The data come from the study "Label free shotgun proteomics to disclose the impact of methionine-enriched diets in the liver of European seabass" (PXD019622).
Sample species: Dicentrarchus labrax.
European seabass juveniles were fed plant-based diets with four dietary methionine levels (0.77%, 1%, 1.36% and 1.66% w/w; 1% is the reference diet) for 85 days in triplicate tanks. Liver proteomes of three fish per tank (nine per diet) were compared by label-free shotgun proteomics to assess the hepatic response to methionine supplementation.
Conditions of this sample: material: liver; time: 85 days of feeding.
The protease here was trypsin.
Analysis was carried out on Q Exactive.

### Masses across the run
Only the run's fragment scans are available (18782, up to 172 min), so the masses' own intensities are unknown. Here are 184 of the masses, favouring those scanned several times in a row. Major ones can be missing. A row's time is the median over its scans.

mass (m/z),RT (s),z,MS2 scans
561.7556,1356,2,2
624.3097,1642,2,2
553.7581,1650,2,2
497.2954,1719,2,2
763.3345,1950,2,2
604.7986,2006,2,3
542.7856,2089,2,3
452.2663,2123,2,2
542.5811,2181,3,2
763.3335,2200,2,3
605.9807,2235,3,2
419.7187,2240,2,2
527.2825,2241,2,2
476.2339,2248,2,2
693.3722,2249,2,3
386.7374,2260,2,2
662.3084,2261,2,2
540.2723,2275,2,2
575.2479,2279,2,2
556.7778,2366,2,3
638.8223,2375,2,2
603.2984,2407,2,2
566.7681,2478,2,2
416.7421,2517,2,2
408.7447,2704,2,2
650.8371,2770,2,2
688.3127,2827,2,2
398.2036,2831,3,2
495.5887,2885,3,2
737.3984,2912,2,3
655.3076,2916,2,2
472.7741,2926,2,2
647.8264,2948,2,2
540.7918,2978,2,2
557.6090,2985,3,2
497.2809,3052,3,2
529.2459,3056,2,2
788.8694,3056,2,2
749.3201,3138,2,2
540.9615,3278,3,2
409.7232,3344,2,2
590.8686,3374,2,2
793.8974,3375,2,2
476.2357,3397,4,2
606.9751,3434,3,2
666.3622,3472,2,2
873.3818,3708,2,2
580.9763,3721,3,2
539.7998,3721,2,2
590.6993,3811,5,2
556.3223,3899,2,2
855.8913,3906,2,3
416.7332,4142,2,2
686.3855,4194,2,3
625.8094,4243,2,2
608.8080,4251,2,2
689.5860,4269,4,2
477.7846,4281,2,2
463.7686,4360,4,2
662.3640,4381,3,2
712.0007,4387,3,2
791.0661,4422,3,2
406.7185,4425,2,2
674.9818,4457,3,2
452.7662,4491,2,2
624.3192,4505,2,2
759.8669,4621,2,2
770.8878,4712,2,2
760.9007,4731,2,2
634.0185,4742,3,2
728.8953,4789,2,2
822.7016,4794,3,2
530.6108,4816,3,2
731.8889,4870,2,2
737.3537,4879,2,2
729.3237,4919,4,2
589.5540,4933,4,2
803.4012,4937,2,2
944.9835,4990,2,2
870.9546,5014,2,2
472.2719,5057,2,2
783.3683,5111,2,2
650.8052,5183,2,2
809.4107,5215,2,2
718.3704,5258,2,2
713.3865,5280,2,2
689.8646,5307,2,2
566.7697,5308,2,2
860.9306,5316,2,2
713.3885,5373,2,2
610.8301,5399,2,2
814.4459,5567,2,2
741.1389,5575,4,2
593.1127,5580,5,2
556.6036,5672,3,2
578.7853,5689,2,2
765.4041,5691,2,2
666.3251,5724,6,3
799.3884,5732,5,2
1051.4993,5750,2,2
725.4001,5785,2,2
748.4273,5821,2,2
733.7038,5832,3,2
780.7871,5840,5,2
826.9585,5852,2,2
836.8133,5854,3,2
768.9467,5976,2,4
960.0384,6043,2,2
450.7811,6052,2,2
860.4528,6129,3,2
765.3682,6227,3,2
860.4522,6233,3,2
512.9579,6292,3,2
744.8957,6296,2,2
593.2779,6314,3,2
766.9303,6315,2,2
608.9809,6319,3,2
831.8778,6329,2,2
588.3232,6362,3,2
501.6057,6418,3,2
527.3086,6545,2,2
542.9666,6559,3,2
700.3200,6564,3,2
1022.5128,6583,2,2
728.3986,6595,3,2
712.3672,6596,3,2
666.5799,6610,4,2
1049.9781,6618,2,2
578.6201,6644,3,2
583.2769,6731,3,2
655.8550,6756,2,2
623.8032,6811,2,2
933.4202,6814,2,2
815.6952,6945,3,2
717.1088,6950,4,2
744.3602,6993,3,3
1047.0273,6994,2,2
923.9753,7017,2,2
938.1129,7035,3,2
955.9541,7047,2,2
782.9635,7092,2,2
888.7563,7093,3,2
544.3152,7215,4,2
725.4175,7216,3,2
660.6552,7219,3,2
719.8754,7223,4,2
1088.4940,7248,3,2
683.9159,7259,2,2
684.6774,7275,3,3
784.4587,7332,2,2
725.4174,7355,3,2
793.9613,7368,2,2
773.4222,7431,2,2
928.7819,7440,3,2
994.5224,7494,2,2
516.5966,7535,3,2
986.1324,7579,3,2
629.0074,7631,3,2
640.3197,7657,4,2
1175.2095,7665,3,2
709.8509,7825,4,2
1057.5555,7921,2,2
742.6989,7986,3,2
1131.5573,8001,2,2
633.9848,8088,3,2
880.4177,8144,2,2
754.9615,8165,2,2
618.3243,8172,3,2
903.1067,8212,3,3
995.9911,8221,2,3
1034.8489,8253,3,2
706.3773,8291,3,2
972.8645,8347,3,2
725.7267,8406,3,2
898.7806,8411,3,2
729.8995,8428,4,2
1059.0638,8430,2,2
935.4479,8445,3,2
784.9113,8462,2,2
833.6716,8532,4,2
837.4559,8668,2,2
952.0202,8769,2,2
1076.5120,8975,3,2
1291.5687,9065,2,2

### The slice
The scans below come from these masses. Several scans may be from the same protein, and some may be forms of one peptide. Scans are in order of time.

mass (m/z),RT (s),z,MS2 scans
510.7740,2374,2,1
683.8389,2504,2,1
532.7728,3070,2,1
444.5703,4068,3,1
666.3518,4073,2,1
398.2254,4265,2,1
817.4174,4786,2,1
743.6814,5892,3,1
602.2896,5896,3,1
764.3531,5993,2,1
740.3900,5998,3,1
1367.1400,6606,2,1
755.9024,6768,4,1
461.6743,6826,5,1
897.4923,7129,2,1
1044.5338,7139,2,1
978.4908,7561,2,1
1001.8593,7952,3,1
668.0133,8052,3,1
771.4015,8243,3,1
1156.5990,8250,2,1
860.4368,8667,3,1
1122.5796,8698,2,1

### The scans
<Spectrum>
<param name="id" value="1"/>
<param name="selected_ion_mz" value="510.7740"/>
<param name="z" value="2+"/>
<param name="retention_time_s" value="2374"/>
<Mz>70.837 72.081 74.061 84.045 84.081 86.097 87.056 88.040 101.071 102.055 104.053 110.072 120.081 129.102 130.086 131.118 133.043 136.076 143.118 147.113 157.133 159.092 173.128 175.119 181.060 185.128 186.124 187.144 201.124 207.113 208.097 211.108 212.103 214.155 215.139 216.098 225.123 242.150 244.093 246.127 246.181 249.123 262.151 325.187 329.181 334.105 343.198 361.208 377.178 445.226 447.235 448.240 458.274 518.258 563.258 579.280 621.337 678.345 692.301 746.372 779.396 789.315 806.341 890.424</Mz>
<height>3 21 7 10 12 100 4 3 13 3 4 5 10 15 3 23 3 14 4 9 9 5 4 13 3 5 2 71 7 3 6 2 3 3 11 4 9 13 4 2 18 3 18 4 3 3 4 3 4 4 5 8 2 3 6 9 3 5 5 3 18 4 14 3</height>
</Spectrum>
Leading candidate: LQTVMSDVK - confident, 99%
From: Vitellogenin domain-containing protein (apobb.1, A0A8C4GX89)
Peak annotations: {"y1": 147.113, "y2": 246.181, "y3": 361.208, "y4": 448.240, "y5": 579.280, "y6": 678.345, "y7": 779.396, "b2": 242.150, "b3": 343.198, "y1-H2O": 129.102, "y1-NH3": 130.086, "y8-NH3": 890.424, "y8-H2O++": 445.226, "b2-NH3": 225.123, "b3-H2O": 325.187, "a2": 214.155, "int. QTV": 329.181, "int. MSD": 334.105, "immonium V": 72.081, "immonium T": 74.061, "immonium Q-NH3": 84.045, "immonium K-NH3": 84.081, "immonium L/I": 86.097, "immonium D": 88.040, "immonium Q": 101.071, "immonium M": 104.053}

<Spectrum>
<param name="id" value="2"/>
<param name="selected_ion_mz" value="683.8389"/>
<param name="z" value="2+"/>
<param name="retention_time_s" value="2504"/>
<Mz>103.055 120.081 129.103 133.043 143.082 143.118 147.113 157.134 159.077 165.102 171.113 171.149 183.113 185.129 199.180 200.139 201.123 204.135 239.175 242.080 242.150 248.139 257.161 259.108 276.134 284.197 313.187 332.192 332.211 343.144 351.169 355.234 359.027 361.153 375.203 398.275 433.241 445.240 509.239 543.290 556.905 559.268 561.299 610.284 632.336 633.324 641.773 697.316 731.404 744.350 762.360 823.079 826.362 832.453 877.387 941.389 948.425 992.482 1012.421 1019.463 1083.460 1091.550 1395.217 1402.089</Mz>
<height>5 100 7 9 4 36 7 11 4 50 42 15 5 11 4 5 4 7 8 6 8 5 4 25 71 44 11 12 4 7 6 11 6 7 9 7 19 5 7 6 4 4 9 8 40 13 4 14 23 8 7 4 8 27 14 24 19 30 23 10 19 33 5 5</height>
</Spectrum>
Leading candidate: FQVC(cam)TVAQTGQK - probable, 90%
From: Cold shock domain-containing protein E1 (A0A8C4II24)
Peak annotations: {"y1": 147.113, "y3": 332.192, "y4": 433.241, "y5": 561.299, "y6": 632.336, "y7": 731.404, "y8": 832.453, "y9": 992.482, "y10": 1091.550, "b2": 276.134, "b3": 375.203, "y1-H2O": 129.103, "y2-H2O": 257.161, "y5-H2O": 543.290, "b2-NH3": 259.108, "a2": 248.139, "int. VA-CO": 143.118, "int. TG": 159.077, "int. VA": 171.113, "int. TV-H2O": 183.113, "int. TV": 201.123, "int. VC(cam)T-H2O": 343.144, "int. VC(cam)T": 361.153, "immonium F": 120.081, "immonium C(cam)": 133.043}

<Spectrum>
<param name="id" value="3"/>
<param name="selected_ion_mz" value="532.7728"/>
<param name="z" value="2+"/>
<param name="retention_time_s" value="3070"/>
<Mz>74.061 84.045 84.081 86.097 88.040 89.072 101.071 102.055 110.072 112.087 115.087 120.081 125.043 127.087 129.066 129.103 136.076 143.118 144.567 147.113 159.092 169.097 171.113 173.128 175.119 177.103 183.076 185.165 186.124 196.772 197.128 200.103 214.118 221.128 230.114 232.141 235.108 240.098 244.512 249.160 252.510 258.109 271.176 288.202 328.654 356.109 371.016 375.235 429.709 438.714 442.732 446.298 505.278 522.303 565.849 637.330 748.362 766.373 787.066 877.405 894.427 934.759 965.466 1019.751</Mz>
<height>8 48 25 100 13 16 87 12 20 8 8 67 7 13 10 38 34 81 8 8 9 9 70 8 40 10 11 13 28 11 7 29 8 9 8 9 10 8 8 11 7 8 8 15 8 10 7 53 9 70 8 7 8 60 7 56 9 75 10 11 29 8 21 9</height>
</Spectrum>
Leading candidate: VAQEDFSLR - confident, 99%
From: 25-hydroxycholesterol 7-alpha-hydroxylase (LOC127360134, A0A8C4DWI2)
Peak annotations: {"y1": 175.119, "y2": 288.202, "y3": 375.235, "y4": 522.303, "y5": 637.330, "y6": 766.373, "y7": 894.427, "y8": 965.466, "b2": 171.113, "y4-NH3": 505.278, "y6-H2O": 748.362, "y7-NH3": 877.405, "y7-H2O++": 438.714, "a2": 143.118, "a3": 271.176, "int. AQ": 200.103, "int. QE-CO": 230.114, "int. FS": 235.108, "int. QE-H2O": 240.098, "int. QE": 258.109, "immonium E-H2O": 84.045, "immonium L/I": 86.097, "immonium D": 88.040, "immonium Q": 101.071, "immonium E": 102.055, "immonium R-NH3": 112.087, "immonium F": 120.081}

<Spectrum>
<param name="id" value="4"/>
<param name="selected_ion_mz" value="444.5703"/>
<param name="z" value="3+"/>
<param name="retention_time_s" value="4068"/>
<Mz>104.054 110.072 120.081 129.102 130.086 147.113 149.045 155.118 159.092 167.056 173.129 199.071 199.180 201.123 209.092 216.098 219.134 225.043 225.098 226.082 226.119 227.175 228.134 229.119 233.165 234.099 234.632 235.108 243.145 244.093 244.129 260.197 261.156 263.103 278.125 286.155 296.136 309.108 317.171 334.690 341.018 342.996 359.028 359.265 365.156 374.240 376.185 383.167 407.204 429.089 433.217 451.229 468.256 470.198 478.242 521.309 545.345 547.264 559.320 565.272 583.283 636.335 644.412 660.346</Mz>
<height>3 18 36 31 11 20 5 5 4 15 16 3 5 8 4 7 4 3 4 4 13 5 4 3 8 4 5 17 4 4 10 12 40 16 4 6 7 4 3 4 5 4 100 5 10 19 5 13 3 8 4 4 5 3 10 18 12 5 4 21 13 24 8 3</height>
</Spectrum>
Leading candidate: GTHSISLDFINK - confident, 99%
From: Vitellogenin domain-containing protein (apobb.1, A0A8C4GX89)
Peak annotations: {"y1": 147.113, "y2": 261.156, "y3": 374.240, "y4": 521.309, "y5": 636.335, "b3": 296.136, "b4": 383.167, "b6": 583.283, "y1-H2O": 129.102, "y1-NH3": 130.086, "y2-H2O": 243.145, "y2-NH3": 244.129, "b3-H2O": 278.125, "b4-H2O": 365.156, "b5-H2O": 478.242, "b6-H2O": 565.272, "int. SI-CO": 173.129, "int. SI": 201.123, "int. HS": 225.098, "int. IN": 228.134, "int. LD": 229.119, "int. DF-CO": 235.108, "int. DF": 263.103, "int. LDF": 376.185, "immonium H": 110.072, "immonium F": 120.081}

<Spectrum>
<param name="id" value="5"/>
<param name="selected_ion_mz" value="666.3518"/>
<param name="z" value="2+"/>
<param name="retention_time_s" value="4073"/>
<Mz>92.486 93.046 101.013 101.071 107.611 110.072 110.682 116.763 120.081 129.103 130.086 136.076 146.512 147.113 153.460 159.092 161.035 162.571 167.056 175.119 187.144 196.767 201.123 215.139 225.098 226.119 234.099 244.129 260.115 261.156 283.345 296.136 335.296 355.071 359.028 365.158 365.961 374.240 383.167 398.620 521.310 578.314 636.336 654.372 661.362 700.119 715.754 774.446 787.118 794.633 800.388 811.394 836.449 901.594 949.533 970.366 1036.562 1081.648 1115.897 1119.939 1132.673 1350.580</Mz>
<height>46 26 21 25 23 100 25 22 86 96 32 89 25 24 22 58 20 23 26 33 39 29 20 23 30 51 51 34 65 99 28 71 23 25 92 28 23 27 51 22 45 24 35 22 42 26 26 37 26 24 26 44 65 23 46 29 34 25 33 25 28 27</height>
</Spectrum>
Same neutral mass as scan 4, in a different charge state and at about the same time. The peaks in common include that scan's b3, b4, y1, y2, y3, y4 and y5.
Leading candidate: GTHSISLDFINK - confident, 99%
From: Vitellogenin domain-containing protein (apobb.1, A0A8C4GX89)
Peak annotations: {"y1": 147.113, "y2": 261.156, "y3": 374.240, "y4": 521.310, "y5": 636.336, "y7": 836.449, "y8": 949.533, "y9": 1036.562, "b3": 296.136, "b4": 383.167, "b8": 811.394, "y1-H2O": 129.103, "y1-NH3": 130.086, "y2-NH3": 244.129, "y10-H2O++": 578.314, "b4-H2O": 365.158, "immonium H": 110.072, "immonium F": 120.081}

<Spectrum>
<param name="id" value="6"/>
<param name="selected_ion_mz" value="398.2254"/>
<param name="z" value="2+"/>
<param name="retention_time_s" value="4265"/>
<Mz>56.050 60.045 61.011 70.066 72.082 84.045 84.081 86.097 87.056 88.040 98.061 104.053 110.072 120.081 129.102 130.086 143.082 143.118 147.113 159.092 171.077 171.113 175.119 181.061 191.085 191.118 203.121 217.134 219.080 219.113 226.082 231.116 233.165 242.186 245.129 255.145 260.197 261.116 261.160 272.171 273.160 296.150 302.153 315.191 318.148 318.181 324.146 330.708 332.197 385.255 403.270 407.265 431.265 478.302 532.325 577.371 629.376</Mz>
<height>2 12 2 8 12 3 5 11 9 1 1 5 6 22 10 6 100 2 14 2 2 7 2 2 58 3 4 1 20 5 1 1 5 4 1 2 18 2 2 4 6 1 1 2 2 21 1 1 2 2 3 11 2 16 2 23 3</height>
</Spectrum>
Leading candidate: SMVAFLK - confident, 99%
From: Protein disulfide-isomerase A5 (pdia5, A0A8C4E663)
Peak annotations: {"y1": 147.113, "y2": 260.197, "y3": 407.265, "y4": 478.302, "y5": 577.371, "b2": 219.080, "b3": 318.148, "y1-H2O": 129.102, "y1-NH3": 130.086, "y2-H2O": 242.186, "a1": 60.045, "a2": 191.085, "int. VA-CO": 143.118, "int. VA": 171.113, "int. AF-CO": 191.118, "int. MV-CO": 203.121, "int. AF": 219.113, "int. MV": 231.116, "int. FL-CO": 233.165, "int. FL": 261.160, "int. MVA": 302.153, "int. VAF": 318.181, "int. AFL": 332.197, "int. VAFL": 431.265, "immonium V": 72.082, "immonium K-NH3": 84.081, "immonium L/I": 86.097, "immonium M": 104.053, "immonium F": 120.081}

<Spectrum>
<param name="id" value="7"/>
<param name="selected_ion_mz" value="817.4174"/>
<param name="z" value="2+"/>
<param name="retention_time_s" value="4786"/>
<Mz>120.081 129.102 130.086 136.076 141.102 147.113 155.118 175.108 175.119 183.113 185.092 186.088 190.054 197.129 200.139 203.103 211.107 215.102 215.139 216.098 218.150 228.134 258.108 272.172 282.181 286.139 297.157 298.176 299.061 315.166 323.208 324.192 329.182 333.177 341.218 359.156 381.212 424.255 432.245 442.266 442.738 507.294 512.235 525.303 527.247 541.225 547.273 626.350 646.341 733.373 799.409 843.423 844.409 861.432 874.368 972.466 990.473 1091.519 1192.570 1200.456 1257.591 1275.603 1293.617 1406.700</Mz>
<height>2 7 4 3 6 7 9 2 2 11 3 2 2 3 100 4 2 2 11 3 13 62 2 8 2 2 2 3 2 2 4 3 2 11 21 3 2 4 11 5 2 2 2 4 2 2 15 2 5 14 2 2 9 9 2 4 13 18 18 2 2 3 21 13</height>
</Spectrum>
Leading candidate: NILTTTEQSVDVDAK - confident, 99%
From: Vitellogenin domain-containing protein (apobb.1, A0A8C4GX89)
Peak annotations: {"y1": 147.113, "y2": 218.150, "y3": 333.177, "y4": 432.245, "y5": 547.273, "y6": 646.341, "y7": 733.373, "y8": 861.432, "y9": 990.473, "y10": 1091.519, "y11": 1192.570, "y12": 1293.617, "y13": 1406.700, "b2": 228.134, "b3": 341.218, "b4": 442.266, "y1-H2O": 129.102, "y1-NH3": 130.086, "y3-H2O": 315.166, "y8-H2O": 843.423, "y8-NH3": 844.409, "y9-H2O": 972.466, "y12-H2O": 1275.603, "b2-NH3": 211.107, "b3-H2O": 323.208, "b3-NH3": 324.192, "b4-H2O": 424.255, "b5-H2O": 525.303, "b6-H2O": 626.350, "a2": 200.139, "int. TT-CO": 175.108, "int. TT-H2O": 185.092, "int. LT-H2O": 197.129, "int. TT": 203.103, "int. VD": 215.102, "int. LT": 215.139, "int. QS": 216.098, "int. EQ": 258.108, "int. VDA": 286.139, "int. TEQ": 359.156}

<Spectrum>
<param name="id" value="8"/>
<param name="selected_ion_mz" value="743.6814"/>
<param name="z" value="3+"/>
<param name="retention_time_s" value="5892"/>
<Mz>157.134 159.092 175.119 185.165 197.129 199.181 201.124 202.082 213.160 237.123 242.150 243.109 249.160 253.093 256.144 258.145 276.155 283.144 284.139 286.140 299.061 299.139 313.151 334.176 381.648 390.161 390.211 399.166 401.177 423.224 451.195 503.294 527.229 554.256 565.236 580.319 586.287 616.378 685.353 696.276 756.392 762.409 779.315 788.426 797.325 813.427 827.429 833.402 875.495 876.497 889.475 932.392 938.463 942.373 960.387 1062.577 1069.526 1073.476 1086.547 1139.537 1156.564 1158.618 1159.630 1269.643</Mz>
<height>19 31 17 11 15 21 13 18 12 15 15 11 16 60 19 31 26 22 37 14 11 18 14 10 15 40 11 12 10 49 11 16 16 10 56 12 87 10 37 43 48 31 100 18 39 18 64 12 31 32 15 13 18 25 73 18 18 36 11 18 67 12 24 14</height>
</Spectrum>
Leading candidate: HDPTNMTYISNQAAVYFEK - confident, 99%
From: Stress-induced-phosphoprotein 1 (stip1, A0A8C4I188)
Peak annotations: {"y2": 276.155, "y3": 423.224, "y4": 586.287, "y5": 685.353, "y6": 756.392, "y7": 827.429, "y9": 1069.526, "y10": 1156.564, "y11": 1269.643, "b2": 253.093, "b4": 451.195, "b5": 565.236, "b6": 696.276, "b7": 797.325, "b7++": 399.166, "b8": 960.387, "b9": 1073.476, "y2-H2O": 258.145, "y5-H2O++": 334.176, "y8-NH3": 938.463, "y10-NH3": 1139.537, "b7-H2O": 779.315, "b7-H2O++": 390.161, "b8-H2O": 942.373, "a8": 932.392, "int. IS": 201.124, "int. SN": 202.082, "int. AAV": 242.150, "int. NQ": 243.109, "int. PTN": 313.151, "int. SNQA": 401.177}

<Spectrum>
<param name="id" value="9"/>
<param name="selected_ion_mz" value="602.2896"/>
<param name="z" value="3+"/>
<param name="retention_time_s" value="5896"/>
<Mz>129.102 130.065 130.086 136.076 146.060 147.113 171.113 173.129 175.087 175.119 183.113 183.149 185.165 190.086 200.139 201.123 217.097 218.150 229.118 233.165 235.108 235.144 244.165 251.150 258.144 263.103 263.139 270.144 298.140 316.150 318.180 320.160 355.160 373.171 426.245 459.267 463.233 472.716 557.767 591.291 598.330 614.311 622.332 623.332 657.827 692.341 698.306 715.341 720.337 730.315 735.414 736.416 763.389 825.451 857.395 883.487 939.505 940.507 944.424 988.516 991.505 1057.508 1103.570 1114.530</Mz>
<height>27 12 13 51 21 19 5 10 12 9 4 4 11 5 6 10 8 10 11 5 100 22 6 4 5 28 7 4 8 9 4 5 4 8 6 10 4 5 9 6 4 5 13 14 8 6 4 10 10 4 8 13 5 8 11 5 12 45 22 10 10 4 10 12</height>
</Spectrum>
Leading candidate: DFIDSLGLSHEQNMAK - confident, 99%
From: Eukaryotic translation initiation factor 3 subunit M (EIF3M, A0A8P4KPK7)
Peak annotations: {"y1": 147.113, "y2": 218.150, "y4": 463.233, "y5": 591.291, "y6": 720.337, "y7": 857.395, "y8": 944.424, "y8++": 472.716, "y9": 1057.508, "y10": 1114.530, "y10++": 557.767, "y11++": 614.311, "y12++": 657.827, "y13++": 715.341, "b2": 263.103, "y1-H2O": 129.102, "y1-NH3": 130.086, "y2-H2O": 200.139, "y2-NH3": 201.123, "a2": 235.108, "int. SLG": 258.144, "int. IDS-H2O": 298.140, "int. IDS": 316.150, "int. DSLG": 373.171}

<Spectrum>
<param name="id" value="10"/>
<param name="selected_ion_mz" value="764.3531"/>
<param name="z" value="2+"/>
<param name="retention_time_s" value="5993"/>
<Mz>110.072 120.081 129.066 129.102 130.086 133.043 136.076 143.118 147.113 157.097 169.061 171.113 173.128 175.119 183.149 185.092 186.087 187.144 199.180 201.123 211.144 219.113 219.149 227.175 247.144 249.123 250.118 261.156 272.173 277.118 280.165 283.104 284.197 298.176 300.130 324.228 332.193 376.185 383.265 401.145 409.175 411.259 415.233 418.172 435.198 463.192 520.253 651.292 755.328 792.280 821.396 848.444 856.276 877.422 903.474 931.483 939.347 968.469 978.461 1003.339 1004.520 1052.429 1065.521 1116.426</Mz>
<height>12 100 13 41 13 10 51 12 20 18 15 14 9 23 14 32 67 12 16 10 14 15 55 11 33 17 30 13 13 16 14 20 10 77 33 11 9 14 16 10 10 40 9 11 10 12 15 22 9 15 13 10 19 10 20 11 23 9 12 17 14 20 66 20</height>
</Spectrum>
Leading candidate: GQNYPFGIMGMANK - probable, 90%
From: Cold shock domain-containing protein E1 (A0A8C4II24)
Peak annotations: {"y1": 147.113, "y2": 261.156, "y3": 332.193, "y5": 520.253, "y6": 651.292, "y8": 821.396, "y9": 968.469, "y10": 1065.521, "b2": 186.087, "b3": 300.130, "b4": 463.192, "b8": 877.422, "y1-H2O": 129.102, "y1-NH3": 130.086, "b2-NH3": 169.061, "b3-NH3": 283.104, "a4": 435.198, "int. PFGI": 415.233, "immonium F": 120.081, "immonium Y": 136.076}

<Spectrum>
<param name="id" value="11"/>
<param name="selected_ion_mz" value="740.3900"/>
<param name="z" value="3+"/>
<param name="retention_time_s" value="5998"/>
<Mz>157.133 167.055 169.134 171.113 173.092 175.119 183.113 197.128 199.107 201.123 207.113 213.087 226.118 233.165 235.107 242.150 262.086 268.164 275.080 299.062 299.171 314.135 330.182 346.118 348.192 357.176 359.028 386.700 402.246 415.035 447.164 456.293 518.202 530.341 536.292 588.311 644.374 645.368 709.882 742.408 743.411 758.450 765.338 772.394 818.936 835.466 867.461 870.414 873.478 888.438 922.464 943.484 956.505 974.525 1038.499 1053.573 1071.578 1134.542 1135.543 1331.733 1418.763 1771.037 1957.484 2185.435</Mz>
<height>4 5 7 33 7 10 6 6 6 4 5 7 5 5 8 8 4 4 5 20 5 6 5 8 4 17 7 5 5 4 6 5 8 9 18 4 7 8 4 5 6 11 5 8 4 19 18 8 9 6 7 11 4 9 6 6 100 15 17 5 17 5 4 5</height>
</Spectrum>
Leading candidate: VAATC(cam)NAISFIPTDLDQVRK - confident, 99%
From: Eukaryotic translation initiation factor 3 subunit M (EIF3M, A0A8P4KPK7)
Peak annotations: {"y4": 530.341, "y5": 645.368, "y6": 758.450, "y7": 873.478, "y8": 974.525, "y9": 1071.578, "y9++": 536.292, "y11": 1331.733, "y12": 1418.763, "y12++": 709.882, "b2": 171.113, "b3": 242.150, "y9-H2O": 1053.573, "b9-H2O": 870.414, "int. AT": 173.092, "int. IS-H2O": 183.113, "int. PT": 199.107, "int. IS": 201.123, "int. SF-CO": 207.113, "int. SF": 235.107, "int. TC(cam)": 262.086, "int. C(cam)N": 275.080, "int. NAI": 299.171, "int. PTD": 314.135, "int. ISF-H2O": 330.182, "int. C(cam)NA": 346.118, "int. ISF": 348.192, "int. LDQ": 357.176, "int. ATC(cam)N": 447.164}

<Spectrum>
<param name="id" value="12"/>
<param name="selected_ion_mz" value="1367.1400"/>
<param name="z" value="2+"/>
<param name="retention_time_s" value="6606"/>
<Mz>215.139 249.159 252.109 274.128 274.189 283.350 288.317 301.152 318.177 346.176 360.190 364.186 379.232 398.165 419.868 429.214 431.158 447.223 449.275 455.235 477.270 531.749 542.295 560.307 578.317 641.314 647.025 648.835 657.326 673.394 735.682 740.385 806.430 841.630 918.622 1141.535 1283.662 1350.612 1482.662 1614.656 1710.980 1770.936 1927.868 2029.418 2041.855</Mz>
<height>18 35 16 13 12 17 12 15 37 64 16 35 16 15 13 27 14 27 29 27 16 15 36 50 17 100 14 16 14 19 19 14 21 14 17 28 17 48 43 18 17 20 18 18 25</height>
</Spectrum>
Leading candidate: no confident match

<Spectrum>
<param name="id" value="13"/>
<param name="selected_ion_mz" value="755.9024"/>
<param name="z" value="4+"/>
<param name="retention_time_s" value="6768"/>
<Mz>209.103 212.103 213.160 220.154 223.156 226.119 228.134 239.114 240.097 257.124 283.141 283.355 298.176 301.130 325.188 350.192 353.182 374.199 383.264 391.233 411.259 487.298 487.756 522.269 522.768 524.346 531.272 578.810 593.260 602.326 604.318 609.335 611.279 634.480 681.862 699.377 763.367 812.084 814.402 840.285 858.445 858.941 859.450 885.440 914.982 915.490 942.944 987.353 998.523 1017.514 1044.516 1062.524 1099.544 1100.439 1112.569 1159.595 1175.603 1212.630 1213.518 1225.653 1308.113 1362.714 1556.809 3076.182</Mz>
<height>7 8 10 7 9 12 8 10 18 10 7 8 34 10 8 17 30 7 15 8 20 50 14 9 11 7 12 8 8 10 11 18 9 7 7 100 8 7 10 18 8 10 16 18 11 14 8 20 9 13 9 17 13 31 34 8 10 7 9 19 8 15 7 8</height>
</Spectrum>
Leading candidate: QQLVSAHLDSLLGPQAHINLADPDGALAR - probable, 90%
From: Dynactin subunit 2 (DCTN2, E6ZF86)
Peak annotations: {"y5": 487.298, "y6": 602.326, "y7": 699.377, "y7++": 350.192, "y8": 814.402, "y9": 885.440, "y10": 998.523, "y11": 1112.569, "y12": 1225.653, "y17++": 858.445, "y18++": 914.982, "b2": 257.124, "y12-H2O++": 604.318, "b2-H2O": 239.114, "b2-NH3": 240.097, "b3-NH3": 353.182, "b6-H2O": 609.335, "b9-H2O++": 487.756, "b10-NH3": 1062.524, "b10-H2O++": 531.272, "b11-NH3": 1175.603, "int. AH": 209.103, "int. LV": 213.160, "int. PQ": 226.119, "int. IN": 228.134, "int. GPQ": 283.141, "y17++ M+1": 858.941, "y17++ M+2": 859.450, "y18++ M+1": 915.490}

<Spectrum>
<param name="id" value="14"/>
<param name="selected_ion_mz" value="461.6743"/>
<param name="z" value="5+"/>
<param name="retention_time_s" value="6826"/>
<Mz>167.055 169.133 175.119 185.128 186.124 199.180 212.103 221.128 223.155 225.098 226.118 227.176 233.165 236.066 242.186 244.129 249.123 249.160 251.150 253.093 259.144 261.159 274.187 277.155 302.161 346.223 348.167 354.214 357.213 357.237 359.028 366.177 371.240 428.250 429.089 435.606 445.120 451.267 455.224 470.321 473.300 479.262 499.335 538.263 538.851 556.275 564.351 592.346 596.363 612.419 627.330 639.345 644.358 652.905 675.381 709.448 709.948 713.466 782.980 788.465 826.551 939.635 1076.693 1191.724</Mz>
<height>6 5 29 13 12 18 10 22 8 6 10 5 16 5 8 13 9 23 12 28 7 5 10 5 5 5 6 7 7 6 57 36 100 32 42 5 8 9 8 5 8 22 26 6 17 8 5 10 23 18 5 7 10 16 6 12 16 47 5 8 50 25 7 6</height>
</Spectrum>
Leading candidate: ALKDPNTFLIDHLLTLKPVR - confident, 99%
From: Eukaryotic translation initiation factor 3 subunit M (EIF3M, A0A8P4KPK7)
Peak annotations: {"y1": 175.119, "y2": 274.187, "y3": 371.240, "y3++": 186.124, "y4": 499.335, "y5": 612.419, "y6": 713.466, "y6++": 357.237, "y7": 826.551, "y8": 939.635, "y8++": 470.321, "y9": 1076.693, "y9++": 538.851, "y10": 1191.724, "y10++": 596.363, "y11++": 652.905, "y11+++": 435.606, "y12++": 709.448, "y12+++": 473.300, "y13++": 782.980, "b2": 185.128, "b4": 428.250, "b6": 639.345, "y3-NH3": 354.214, "int. LI-CO": 199.180, "int. PN": 212.103, "int. TF-CO": 221.128, "int. HL-CO": 223.155, "int. DH-CO": 225.098, "int. LI": 227.176, "int. FL-CO": 233.165, "int. LK": 242.186, "int. KD": 244.129, "int. TF": 249.123, "int. HL": 251.150, "int. DH": 253.093, "int. FL": 261.159, "int. LKD": 357.213, "int. IDH": 366.177, "int. KDPN": 455.224, "int. LIDH": 479.262, "y12++ M+1": 709.948}

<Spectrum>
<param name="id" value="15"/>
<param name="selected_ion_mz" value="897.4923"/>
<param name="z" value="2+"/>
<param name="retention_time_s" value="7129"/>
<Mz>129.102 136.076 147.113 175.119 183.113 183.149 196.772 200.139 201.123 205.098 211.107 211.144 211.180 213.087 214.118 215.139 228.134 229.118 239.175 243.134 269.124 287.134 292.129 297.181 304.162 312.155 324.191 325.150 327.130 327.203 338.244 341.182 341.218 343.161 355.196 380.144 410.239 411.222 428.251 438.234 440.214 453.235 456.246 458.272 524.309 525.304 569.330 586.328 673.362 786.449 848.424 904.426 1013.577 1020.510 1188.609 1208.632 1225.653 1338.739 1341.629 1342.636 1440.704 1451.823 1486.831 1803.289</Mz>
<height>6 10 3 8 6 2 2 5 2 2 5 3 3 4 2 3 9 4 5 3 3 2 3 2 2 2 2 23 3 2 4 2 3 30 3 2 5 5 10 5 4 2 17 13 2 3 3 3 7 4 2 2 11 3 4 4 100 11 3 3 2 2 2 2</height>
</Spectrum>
Leading candidate: EVNLLPDNLLSQPSVR - confident, 99%
From: Protein-serine/threonine kinase (A0A8P4GAR5)
Peak annotations: {"y1": 175.119, "y4": 458.272, "y5": 586.328, "y6": 673.362, "y7": 786.449, "y9": 1013.577, "y11": 1225.653, "y12": 1338.739, "y13": 1451.823, "b2": 229.118, "b3": 343.161, "b4": 456.246, "b5": 569.330, "b2-H2O": 211.107, "b3-H2O": 325.150, "b4-H2O": 438.234, "a2": 201.123, "a4": 428.251, "int. LP-CO": 183.149, "int. NL-CO": 200.139, "int. LP": 211.144, "int. PD": 213.087, "int. VN": 214.118, "int. NL": 228.134, "int. PDN": 327.130, "int. VNL": 327.203, "int. NLL": 341.218, "int. LPDN": 440.214}

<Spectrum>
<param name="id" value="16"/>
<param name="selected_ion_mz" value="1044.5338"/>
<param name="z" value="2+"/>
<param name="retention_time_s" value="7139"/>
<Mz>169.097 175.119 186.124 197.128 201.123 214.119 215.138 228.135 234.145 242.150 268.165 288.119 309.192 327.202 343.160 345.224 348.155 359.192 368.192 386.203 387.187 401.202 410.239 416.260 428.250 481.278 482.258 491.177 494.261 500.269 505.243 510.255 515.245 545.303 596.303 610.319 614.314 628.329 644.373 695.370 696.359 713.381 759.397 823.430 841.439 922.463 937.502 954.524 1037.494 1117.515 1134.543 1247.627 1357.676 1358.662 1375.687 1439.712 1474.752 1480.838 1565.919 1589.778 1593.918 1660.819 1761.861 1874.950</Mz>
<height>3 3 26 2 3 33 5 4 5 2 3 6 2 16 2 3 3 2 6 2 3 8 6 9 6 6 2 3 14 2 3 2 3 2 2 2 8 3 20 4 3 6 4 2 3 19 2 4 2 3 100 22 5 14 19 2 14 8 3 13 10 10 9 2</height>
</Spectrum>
Leading candidate: NVITADVQIPDYDVEAGLR - confident, 99%
From: Vitellogenin domain-containing protein (apobb.1, A0A8C4GX89)
Peak annotations: {"y1": 175.119, "y3": 345.224, "y4": 416.260, "y5": 545.303, "y6": 644.373, "y7": 759.397, "y8": 922.463, "y9": 1037.494, "y10": 1134.543, "y11": 1247.627, "y12": 1375.687, "y13": 1474.752, "y14": 1589.778, "y15": 1660.819, "y16": 1761.861, "y17": 1874.950, "b2": 214.119, "b3": 327.202, "b4": 428.250, "b6": 614.314, "b7": 713.381, "b8": 841.439, "b9": 954.524, "y10-NH3": 1117.515, "y12-H2O": 1357.676, "y12-NH3": 1358.662, "b3-H2O": 309.192, "b4-H2O": 410.239, "b5-H2O": 481.278, "b5-NH3": 482.258, "b6-H2O": 596.303, "b7-H2O": 695.370, "b7-NH3": 696.359, "b8-H2O": 823.430, "b9-NH3": 937.502, "a2": 186.124, "int. IT-H2O": 197.128, "int. IT": 215.138, "int. VQ": 228.135, "int. QI": 242.150, "int. TAD": 288.119, "int. DVQ": 343.160, "int. TADV": 387.187, "int. ITAD": 401.202, "int. PDYD": 491.177}

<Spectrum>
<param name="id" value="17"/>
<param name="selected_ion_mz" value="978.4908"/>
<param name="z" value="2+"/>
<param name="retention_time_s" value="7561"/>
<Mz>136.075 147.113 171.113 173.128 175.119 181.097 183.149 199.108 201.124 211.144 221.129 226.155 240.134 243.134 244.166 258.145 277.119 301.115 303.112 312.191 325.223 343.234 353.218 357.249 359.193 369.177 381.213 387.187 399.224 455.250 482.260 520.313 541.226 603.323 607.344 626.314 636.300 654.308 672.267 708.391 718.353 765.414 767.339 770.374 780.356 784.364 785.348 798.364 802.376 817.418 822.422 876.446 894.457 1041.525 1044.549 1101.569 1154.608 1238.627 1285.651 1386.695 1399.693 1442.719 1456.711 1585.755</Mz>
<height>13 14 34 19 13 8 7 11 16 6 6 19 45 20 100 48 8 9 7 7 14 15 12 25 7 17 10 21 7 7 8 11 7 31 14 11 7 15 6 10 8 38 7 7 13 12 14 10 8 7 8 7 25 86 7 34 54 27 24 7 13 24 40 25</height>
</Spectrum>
Leading candidate: IGSLEGNMIFEGTSYLPK - confident, 99%
From: Vitellogenin domain-containing protein (apobb.1, A0A8C4GX89)
Peak annotations: {"y1": 147.113, "y2": 244.166, "y3": 357.249, "y4": 520.313, "y5": 607.344, "y6": 708.391, "y7": 765.414, "y8": 894.457, "y9": 1041.525, "y10": 1154.608, "y11": 1285.651, "y12": 1399.693, "y13": 1456.711, "y14": 1585.755, "b2": 171.113, "b3": 258.145, "b8": 802.376, "y2-H2O": 226.155, "y8-H2O": 876.446, "b3-H2O": 240.134, "b4-H2O": 353.218, "b5-H2O": 482.260, "b7-NH3": 654.308, "b8-H2O": 784.364, "b8-NH3": 785.348, "int. SL-CO": 173.128, "int. LP-CO": 183.149, "int. SL": 201.124, "int. LP": 211.144, "int. LE": 243.134, "int. FE": 277.119, "int. EGN": 301.115, "int. GNM": 303.112, "int. GSLE": 387.187, "immonium Y": 136.075}

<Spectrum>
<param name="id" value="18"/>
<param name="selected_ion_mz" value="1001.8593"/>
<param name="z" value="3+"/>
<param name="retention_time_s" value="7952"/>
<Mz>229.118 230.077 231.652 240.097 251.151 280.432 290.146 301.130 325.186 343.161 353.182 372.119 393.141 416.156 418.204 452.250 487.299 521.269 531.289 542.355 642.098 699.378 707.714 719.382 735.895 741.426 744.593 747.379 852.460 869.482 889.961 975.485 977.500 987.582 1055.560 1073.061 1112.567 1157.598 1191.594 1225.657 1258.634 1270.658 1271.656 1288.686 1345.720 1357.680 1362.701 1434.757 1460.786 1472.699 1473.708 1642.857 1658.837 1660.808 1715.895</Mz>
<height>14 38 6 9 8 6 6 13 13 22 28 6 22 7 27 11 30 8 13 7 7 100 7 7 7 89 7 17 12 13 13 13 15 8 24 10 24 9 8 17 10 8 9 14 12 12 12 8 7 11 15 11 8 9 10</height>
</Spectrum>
Compared with scan 13, this peptide measures about 17.02 Da lighter. Shared peaks include that scan's y5, y7, y11 and y12. Moved by the same mass: that scan's b2 to 240.097.
Leading candidate: (pyro)-QQLVSAHLDSLLGPQAHINLADPDGALAR - probable, 90%
From: Dynactin subunit 2 (DCTN2, E6ZF86)
Peak annotations: {"y5": 487.299, "y7": 699.378, "y11": 1112.567, "y12": 1225.657, "y13": 1362.701, "b2": 240.097, "b3": 353.182, "b4": 452.250, "b7": 747.379, "b9": 975.485, "b12": 1288.686, "b13": 1345.720, "b17++": 889.961, "b5-H2O": 521.269, "b11-H2O": 1157.598, "b12-NH3": 1271.656, "a3": 325.186, "a7": 719.382, "int. LD": 229.118, "int. HL": 251.151}

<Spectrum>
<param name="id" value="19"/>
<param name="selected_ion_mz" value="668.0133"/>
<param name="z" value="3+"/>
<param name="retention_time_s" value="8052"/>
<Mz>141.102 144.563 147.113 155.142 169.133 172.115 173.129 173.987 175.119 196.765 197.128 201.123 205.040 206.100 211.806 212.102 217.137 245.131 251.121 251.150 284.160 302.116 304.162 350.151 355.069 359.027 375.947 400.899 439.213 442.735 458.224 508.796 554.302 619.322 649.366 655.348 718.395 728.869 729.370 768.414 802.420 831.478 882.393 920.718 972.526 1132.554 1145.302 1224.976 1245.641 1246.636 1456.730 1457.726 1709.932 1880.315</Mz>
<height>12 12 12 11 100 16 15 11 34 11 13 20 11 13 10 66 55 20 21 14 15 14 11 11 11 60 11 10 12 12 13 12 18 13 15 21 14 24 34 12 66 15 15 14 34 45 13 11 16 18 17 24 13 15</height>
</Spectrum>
Leading candidate: LMTSLPNLC(cam)GIFTHLER - confident, 99%
From: K Homology domain-containing protein (qkia, A0A8C4GF09)
Peak annotations: {"y1": 175.119, "y2": 304.162, "y4": 554.302, "y5": 655.348, "y6": 802.420, "y8": 972.526, "y9": 1132.554, "y10": 1245.641, "y12": 1456.730, "y12++": 728.869, "b2": 245.131, "a2": 217.137, "y12++ M+1": 729.370, "y10 M+1": 1246.636, "y12 M+1": 1457.726}

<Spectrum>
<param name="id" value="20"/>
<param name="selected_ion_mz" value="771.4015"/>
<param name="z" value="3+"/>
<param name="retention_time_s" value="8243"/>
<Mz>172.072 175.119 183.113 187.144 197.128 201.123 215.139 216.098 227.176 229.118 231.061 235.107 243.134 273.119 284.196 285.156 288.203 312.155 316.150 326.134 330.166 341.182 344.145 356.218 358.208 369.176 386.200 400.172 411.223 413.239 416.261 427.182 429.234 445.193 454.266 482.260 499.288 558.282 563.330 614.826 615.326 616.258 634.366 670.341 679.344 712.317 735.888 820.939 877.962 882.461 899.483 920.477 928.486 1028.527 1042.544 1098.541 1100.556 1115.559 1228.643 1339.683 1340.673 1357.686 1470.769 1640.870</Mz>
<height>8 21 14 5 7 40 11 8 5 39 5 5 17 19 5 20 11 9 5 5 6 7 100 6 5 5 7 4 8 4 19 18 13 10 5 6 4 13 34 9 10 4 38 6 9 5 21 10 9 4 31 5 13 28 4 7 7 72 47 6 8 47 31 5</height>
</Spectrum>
Leading candidate: IDDLTNGLLELSEQHAFQLR - confident, 99%
From: LA-Hbalpha1 (A0A1L6UZZ9)
Peak annotations: {"y1": 175.119, "y2": 288.203, "y3": 416.261, "y4": 563.330, "y5": 634.366, "y7": 899.483, "y8": 1028.527, "y9": 1115.559, "y10": 1228.643, "y10++": 614.826, "y11": 1357.686, "y11++": 679.344, "y12": 1470.769, "y12++": 735.888, "y14": 1640.870, "y14++": 820.939, "y15++": 877.962, "y16++": 928.486, "y18++": 1042.544, "b2": 229.118, "b3": 344.145, "b5": 558.282, "y7-NH3": 882.461, "y9-NH3": 1098.541, "y11-H2O": 1339.683, "y11-H2O++": 670.341, "b3-H2O": 326.134, "b7-NH3": 712.317, "a2": 201.123, "a3": 316.150, "int. NG": 172.072, "int. LT-CO": 187.144, "int. LT-H2O": 197.128, "int. LT": 215.139, "int. TN": 216.098, "int. LL": 227.176, "int. DD": 231.061, "int. LE": 243.134, "int. TNG": 273.119, "int. GLL": 284.196, "int. NGL": 285.156, "int. DLT-H2O": 312.155, "int. DLT": 330.166, "int. LLE": 356.218, "int. GLLE": 413.239, "int. DDLT": 445.193, "y10++ M+1": 615.326}

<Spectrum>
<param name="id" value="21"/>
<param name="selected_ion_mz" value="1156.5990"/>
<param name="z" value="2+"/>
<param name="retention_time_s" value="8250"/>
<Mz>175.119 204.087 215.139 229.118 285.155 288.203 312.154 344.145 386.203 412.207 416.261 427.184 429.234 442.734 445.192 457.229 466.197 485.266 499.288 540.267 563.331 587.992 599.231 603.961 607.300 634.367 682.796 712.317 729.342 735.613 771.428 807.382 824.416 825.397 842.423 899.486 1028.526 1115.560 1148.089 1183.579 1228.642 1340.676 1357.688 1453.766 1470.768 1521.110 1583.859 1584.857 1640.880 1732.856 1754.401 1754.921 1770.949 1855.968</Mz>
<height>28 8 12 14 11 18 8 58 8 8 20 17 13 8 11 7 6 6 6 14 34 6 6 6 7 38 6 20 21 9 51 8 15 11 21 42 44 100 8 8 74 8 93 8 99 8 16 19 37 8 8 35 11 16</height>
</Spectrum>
The same neutral mass as scan 20, at another charge and at about the same time. The peaks in common include scan 20's y5, y7, y8, y9, y10, y11, y12 and y14.
Leading candidate: IDDLTNGLLELSEQHAFQLR - confident, 99%
From: LA-Hbalpha1 (A0A1L6UZZ9)
Peak annotations: {"y1": 175.119, "y2": 288.203, "y3": 416.261, "y4": 563.331, "y5": 634.367, "y6": 771.428, "y7": 899.486, "y8": 1028.526, "y9": 1115.560, "y10": 1228.642, "y11": 1357.688, "y12": 1470.768, "y13": 1583.859, "y14": 1640.880, "y15": 1754.921, "y16": 1855.968, "b2": 229.118, "b3": 344.145, "b4": 457.229, "b7": 729.342, "b8": 842.423, "b5-H2O": 540.267, "b7-NH3": 712.317, "b8-H2O": 824.416, "b8-NH3": 825.397, "a4": 429.234, "parent-NH3++": 1148.089, "int. LT": 215.139, "int. NGL": 285.155, "int. LTNG": 386.203, "int. DDLT": 445.192, "y13 M+1": 1584.857}

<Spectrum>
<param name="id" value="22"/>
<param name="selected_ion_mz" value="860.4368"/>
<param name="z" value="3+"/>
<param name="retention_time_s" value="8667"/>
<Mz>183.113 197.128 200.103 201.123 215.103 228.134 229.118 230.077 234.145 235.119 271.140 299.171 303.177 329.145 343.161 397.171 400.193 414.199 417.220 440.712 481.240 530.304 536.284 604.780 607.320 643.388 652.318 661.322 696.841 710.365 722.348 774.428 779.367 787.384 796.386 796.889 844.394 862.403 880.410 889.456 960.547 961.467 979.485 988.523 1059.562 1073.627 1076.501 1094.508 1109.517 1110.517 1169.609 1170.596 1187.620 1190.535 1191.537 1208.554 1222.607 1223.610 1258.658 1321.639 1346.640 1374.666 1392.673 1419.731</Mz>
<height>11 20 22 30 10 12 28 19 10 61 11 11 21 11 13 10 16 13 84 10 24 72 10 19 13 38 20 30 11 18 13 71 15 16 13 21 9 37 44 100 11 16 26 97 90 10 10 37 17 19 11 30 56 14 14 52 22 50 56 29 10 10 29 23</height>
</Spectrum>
Leading candidate: HPTVTADGTVDNLAQAVDMILNQR - confident, 99%
From: Phospholysine phosphohistidine inorganic pyrophosphate phosphatase (A0A8P4G1F3)
Peak annotations: {"y2": 303.177, "y3": 417.220, "y4": 530.304, "y5": 643.388, "y6": 774.428, "y7": 889.456, "y8": 988.523, "y9": 1059.562, "y10": 1187.620, "y11": 1258.658, "b2": 235.119, "b5": 536.284, "b6": 607.320, "b7": 722.348, "b8": 779.367, "b9": 880.410, "b9++": 440.712, "b10": 979.485, "b11": 1094.508, "b12": 1208.554, "b12++": 604.780, "b13": 1321.639, "b13++": 661.322, "b14": 1392.673, "b14++": 696.841, "b16++": 796.386, "y3-NH3": 400.193, "y10-H2O": 1169.609, "y10-NH3": 1170.596, "b9-H2O": 862.403, "b10-H2O": 961.467, "b10-H2O++": 481.240, "b11-H2O": 1076.501, "b12-H2O": 1190.535, "b12-NH3": 1191.537, "b13-H2O++": 652.318, "b14-H2O": 1374.666, "b16-H2O++": 787.384, "int. TV-H2O": 183.113, "int. AQ": 200.103, "int. TV": 201.123, "int. VD": 215.103, "int. NL": 228.134, "int. DN": 230.077, "int. AQA": 271.140, "int. NLA": 299.171, "int. VDN": 329.145, "int. DNL": 343.161, "int. DNLA": 414.199, "b16++ M+1": 796.889}

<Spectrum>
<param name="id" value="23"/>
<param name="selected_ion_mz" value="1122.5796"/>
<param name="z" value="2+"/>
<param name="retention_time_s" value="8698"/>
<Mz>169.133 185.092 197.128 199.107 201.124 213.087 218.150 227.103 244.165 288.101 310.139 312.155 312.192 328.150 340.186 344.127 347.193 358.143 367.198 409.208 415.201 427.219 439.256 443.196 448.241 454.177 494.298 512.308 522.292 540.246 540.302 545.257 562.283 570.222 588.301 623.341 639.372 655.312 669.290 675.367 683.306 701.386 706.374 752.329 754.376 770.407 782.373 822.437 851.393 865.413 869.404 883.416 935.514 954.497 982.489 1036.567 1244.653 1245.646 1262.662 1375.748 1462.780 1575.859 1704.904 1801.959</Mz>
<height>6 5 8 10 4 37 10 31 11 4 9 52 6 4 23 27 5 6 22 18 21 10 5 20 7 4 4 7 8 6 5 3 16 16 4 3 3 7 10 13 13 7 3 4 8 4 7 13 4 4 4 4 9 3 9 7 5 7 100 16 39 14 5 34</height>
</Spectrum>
Leading candidate: VPDMPEISLPETLFLNTEAK - confident, 99%
From: Vitellogenin domain-containing protein (apobb.1, A0A8C4GX89)
Peak annotations: {"y2": 218.150, "y3": 347.193, "y4": 448.241, "y5": 562.283, "y6": 675.367, "y7": 822.437, "y8": 935.514, "y9": 1036.567, "y11": 1262.662, "y12": 1375.748, "y13": 1462.780, "y14": 1575.859, "y15": 1704.904, "y16": 1801.959, "b2": 197.128, "b3": 312.155, "b4": 443.196, "b5": 540.246, "b6": 669.290, "b7": 782.373, "b8": 869.404, "b9": 982.489, "y2-NH3": 201.124, "y5-NH3": 545.257, "y11-H2O": 1244.653, "y11-NH3": 1245.646, "b8-H2O": 851.393, "a2": 169.133, "a4": 415.201, "a7": 754.376, "a9": 954.497, "int. PD-CO": 185.092, "int. PE-CO": 199.107, "int. PD": 213.087, "int. PE": 227.103, "int. PET-H2O": 310.139, "int. PET": 328.150, "int. PEI": 340.186, "int. PDM": 344.127, "int. MPE": 358.143, "int. PEIS": 427.219, "int. PEISL": 540.302, "int. PDMPE": 570.222, "int. PETLF": 588.301, "int. PDMPEI": 683.306, "int. PETLFL": 701.386}

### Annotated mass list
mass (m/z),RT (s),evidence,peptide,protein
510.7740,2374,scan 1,LQTVMSDVK,apobb.1
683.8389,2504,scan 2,FQVC(cam)TVAQTGQK,Cold shock domain-containing protein E1 (A0A8C4II24)
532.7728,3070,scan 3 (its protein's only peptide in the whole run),VAQEDFSLR,25-hydroxycholesterol 7-alpha-hydroxylase (A0A8C4DWI2) (rests on one peptide)
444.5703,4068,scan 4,GTHSISLDFINK,apobb.1
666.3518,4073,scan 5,GTHSISLDFINK,apobb.1
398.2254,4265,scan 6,SMVAFLK,pdia5
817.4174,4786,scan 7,NILTTTEQSVDVDAK,apobb.1
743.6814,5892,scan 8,HDPTNMTYISNQAAVYFEK,stip1
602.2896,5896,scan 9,DFIDSLGLSHEQNMAK,EIF3M
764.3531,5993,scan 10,GQNYPFGIMGMANK,Cold shock domain-containing protein E1 (A0A8C4II24)
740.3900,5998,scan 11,VAATC(cam)NAISFIPTDLDQVRK,EIF3M
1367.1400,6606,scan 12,unlabelled,-
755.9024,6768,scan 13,QQLVSAHLDSLLGPQAHINLADPDGALAR,DCTN2
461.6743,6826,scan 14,ALKDPNTFLIDHLLTLKPVR,EIF3M
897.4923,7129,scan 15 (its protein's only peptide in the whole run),EVNLLPDNLLSQPSVR,Protein-serine/threonine kinase (A0A8P4GAR5) (rests on one peptide)
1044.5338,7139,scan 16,NVITADVQIPDYDVEAGLR,apobb.1
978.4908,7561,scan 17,IGSLEGNMIFEGTSYLPK,apobb.1
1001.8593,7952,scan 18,(pyro)-QQLVSAHLDSLLGPQAHINLADPDGALAR,DCTN2
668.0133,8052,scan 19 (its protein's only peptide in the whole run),LMTSLPNLC(cam)GIFTHLER,qkia (rests on one peptide)
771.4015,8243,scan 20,IDDLTNGLLELSEQHAFQLR,LA-Hbalpha1 (A0A1L6UZZ9)
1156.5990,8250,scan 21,IDDLTNGLLELSEQHAFQLR,LA-Hbalpha1 (A0A1L6UZZ9)
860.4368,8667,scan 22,HPTVTADGTVDNLAQAVDMILNQR,Phospholysine phosphohistidine inorganic pyrophosphate phosphatase (A0A8P4G1F3)
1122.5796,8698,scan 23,VPDMPEISLPETLFLNTEAK,apobb.1

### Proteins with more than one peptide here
- Scans 1, 4, 5, 7, 16, 17 and 23: 6 peptides of Vitellogenin domain-containing protein (apobb.1, A0A8C4GX89). These scans cover residues 622-639, 1033-1051, 1063-1074, 1218-1237, 2122-2130 and 2982-2996 of its 3807 residues.
- Scans 2 and 10: 2 peptides of Cold shock domain-containing protein E1 (A0A8C4II24). These scans cover residues 706-719 and 731-742 of its 875 residues.
- Scans 9, 11 and 14: 3 peptides of Eukaryotic translation initiation factor 3 subunit M (EIF3M, A0A8P4KPK7). These scans cover residues 150-169, 231-250 and 281-296 of its 395 residues.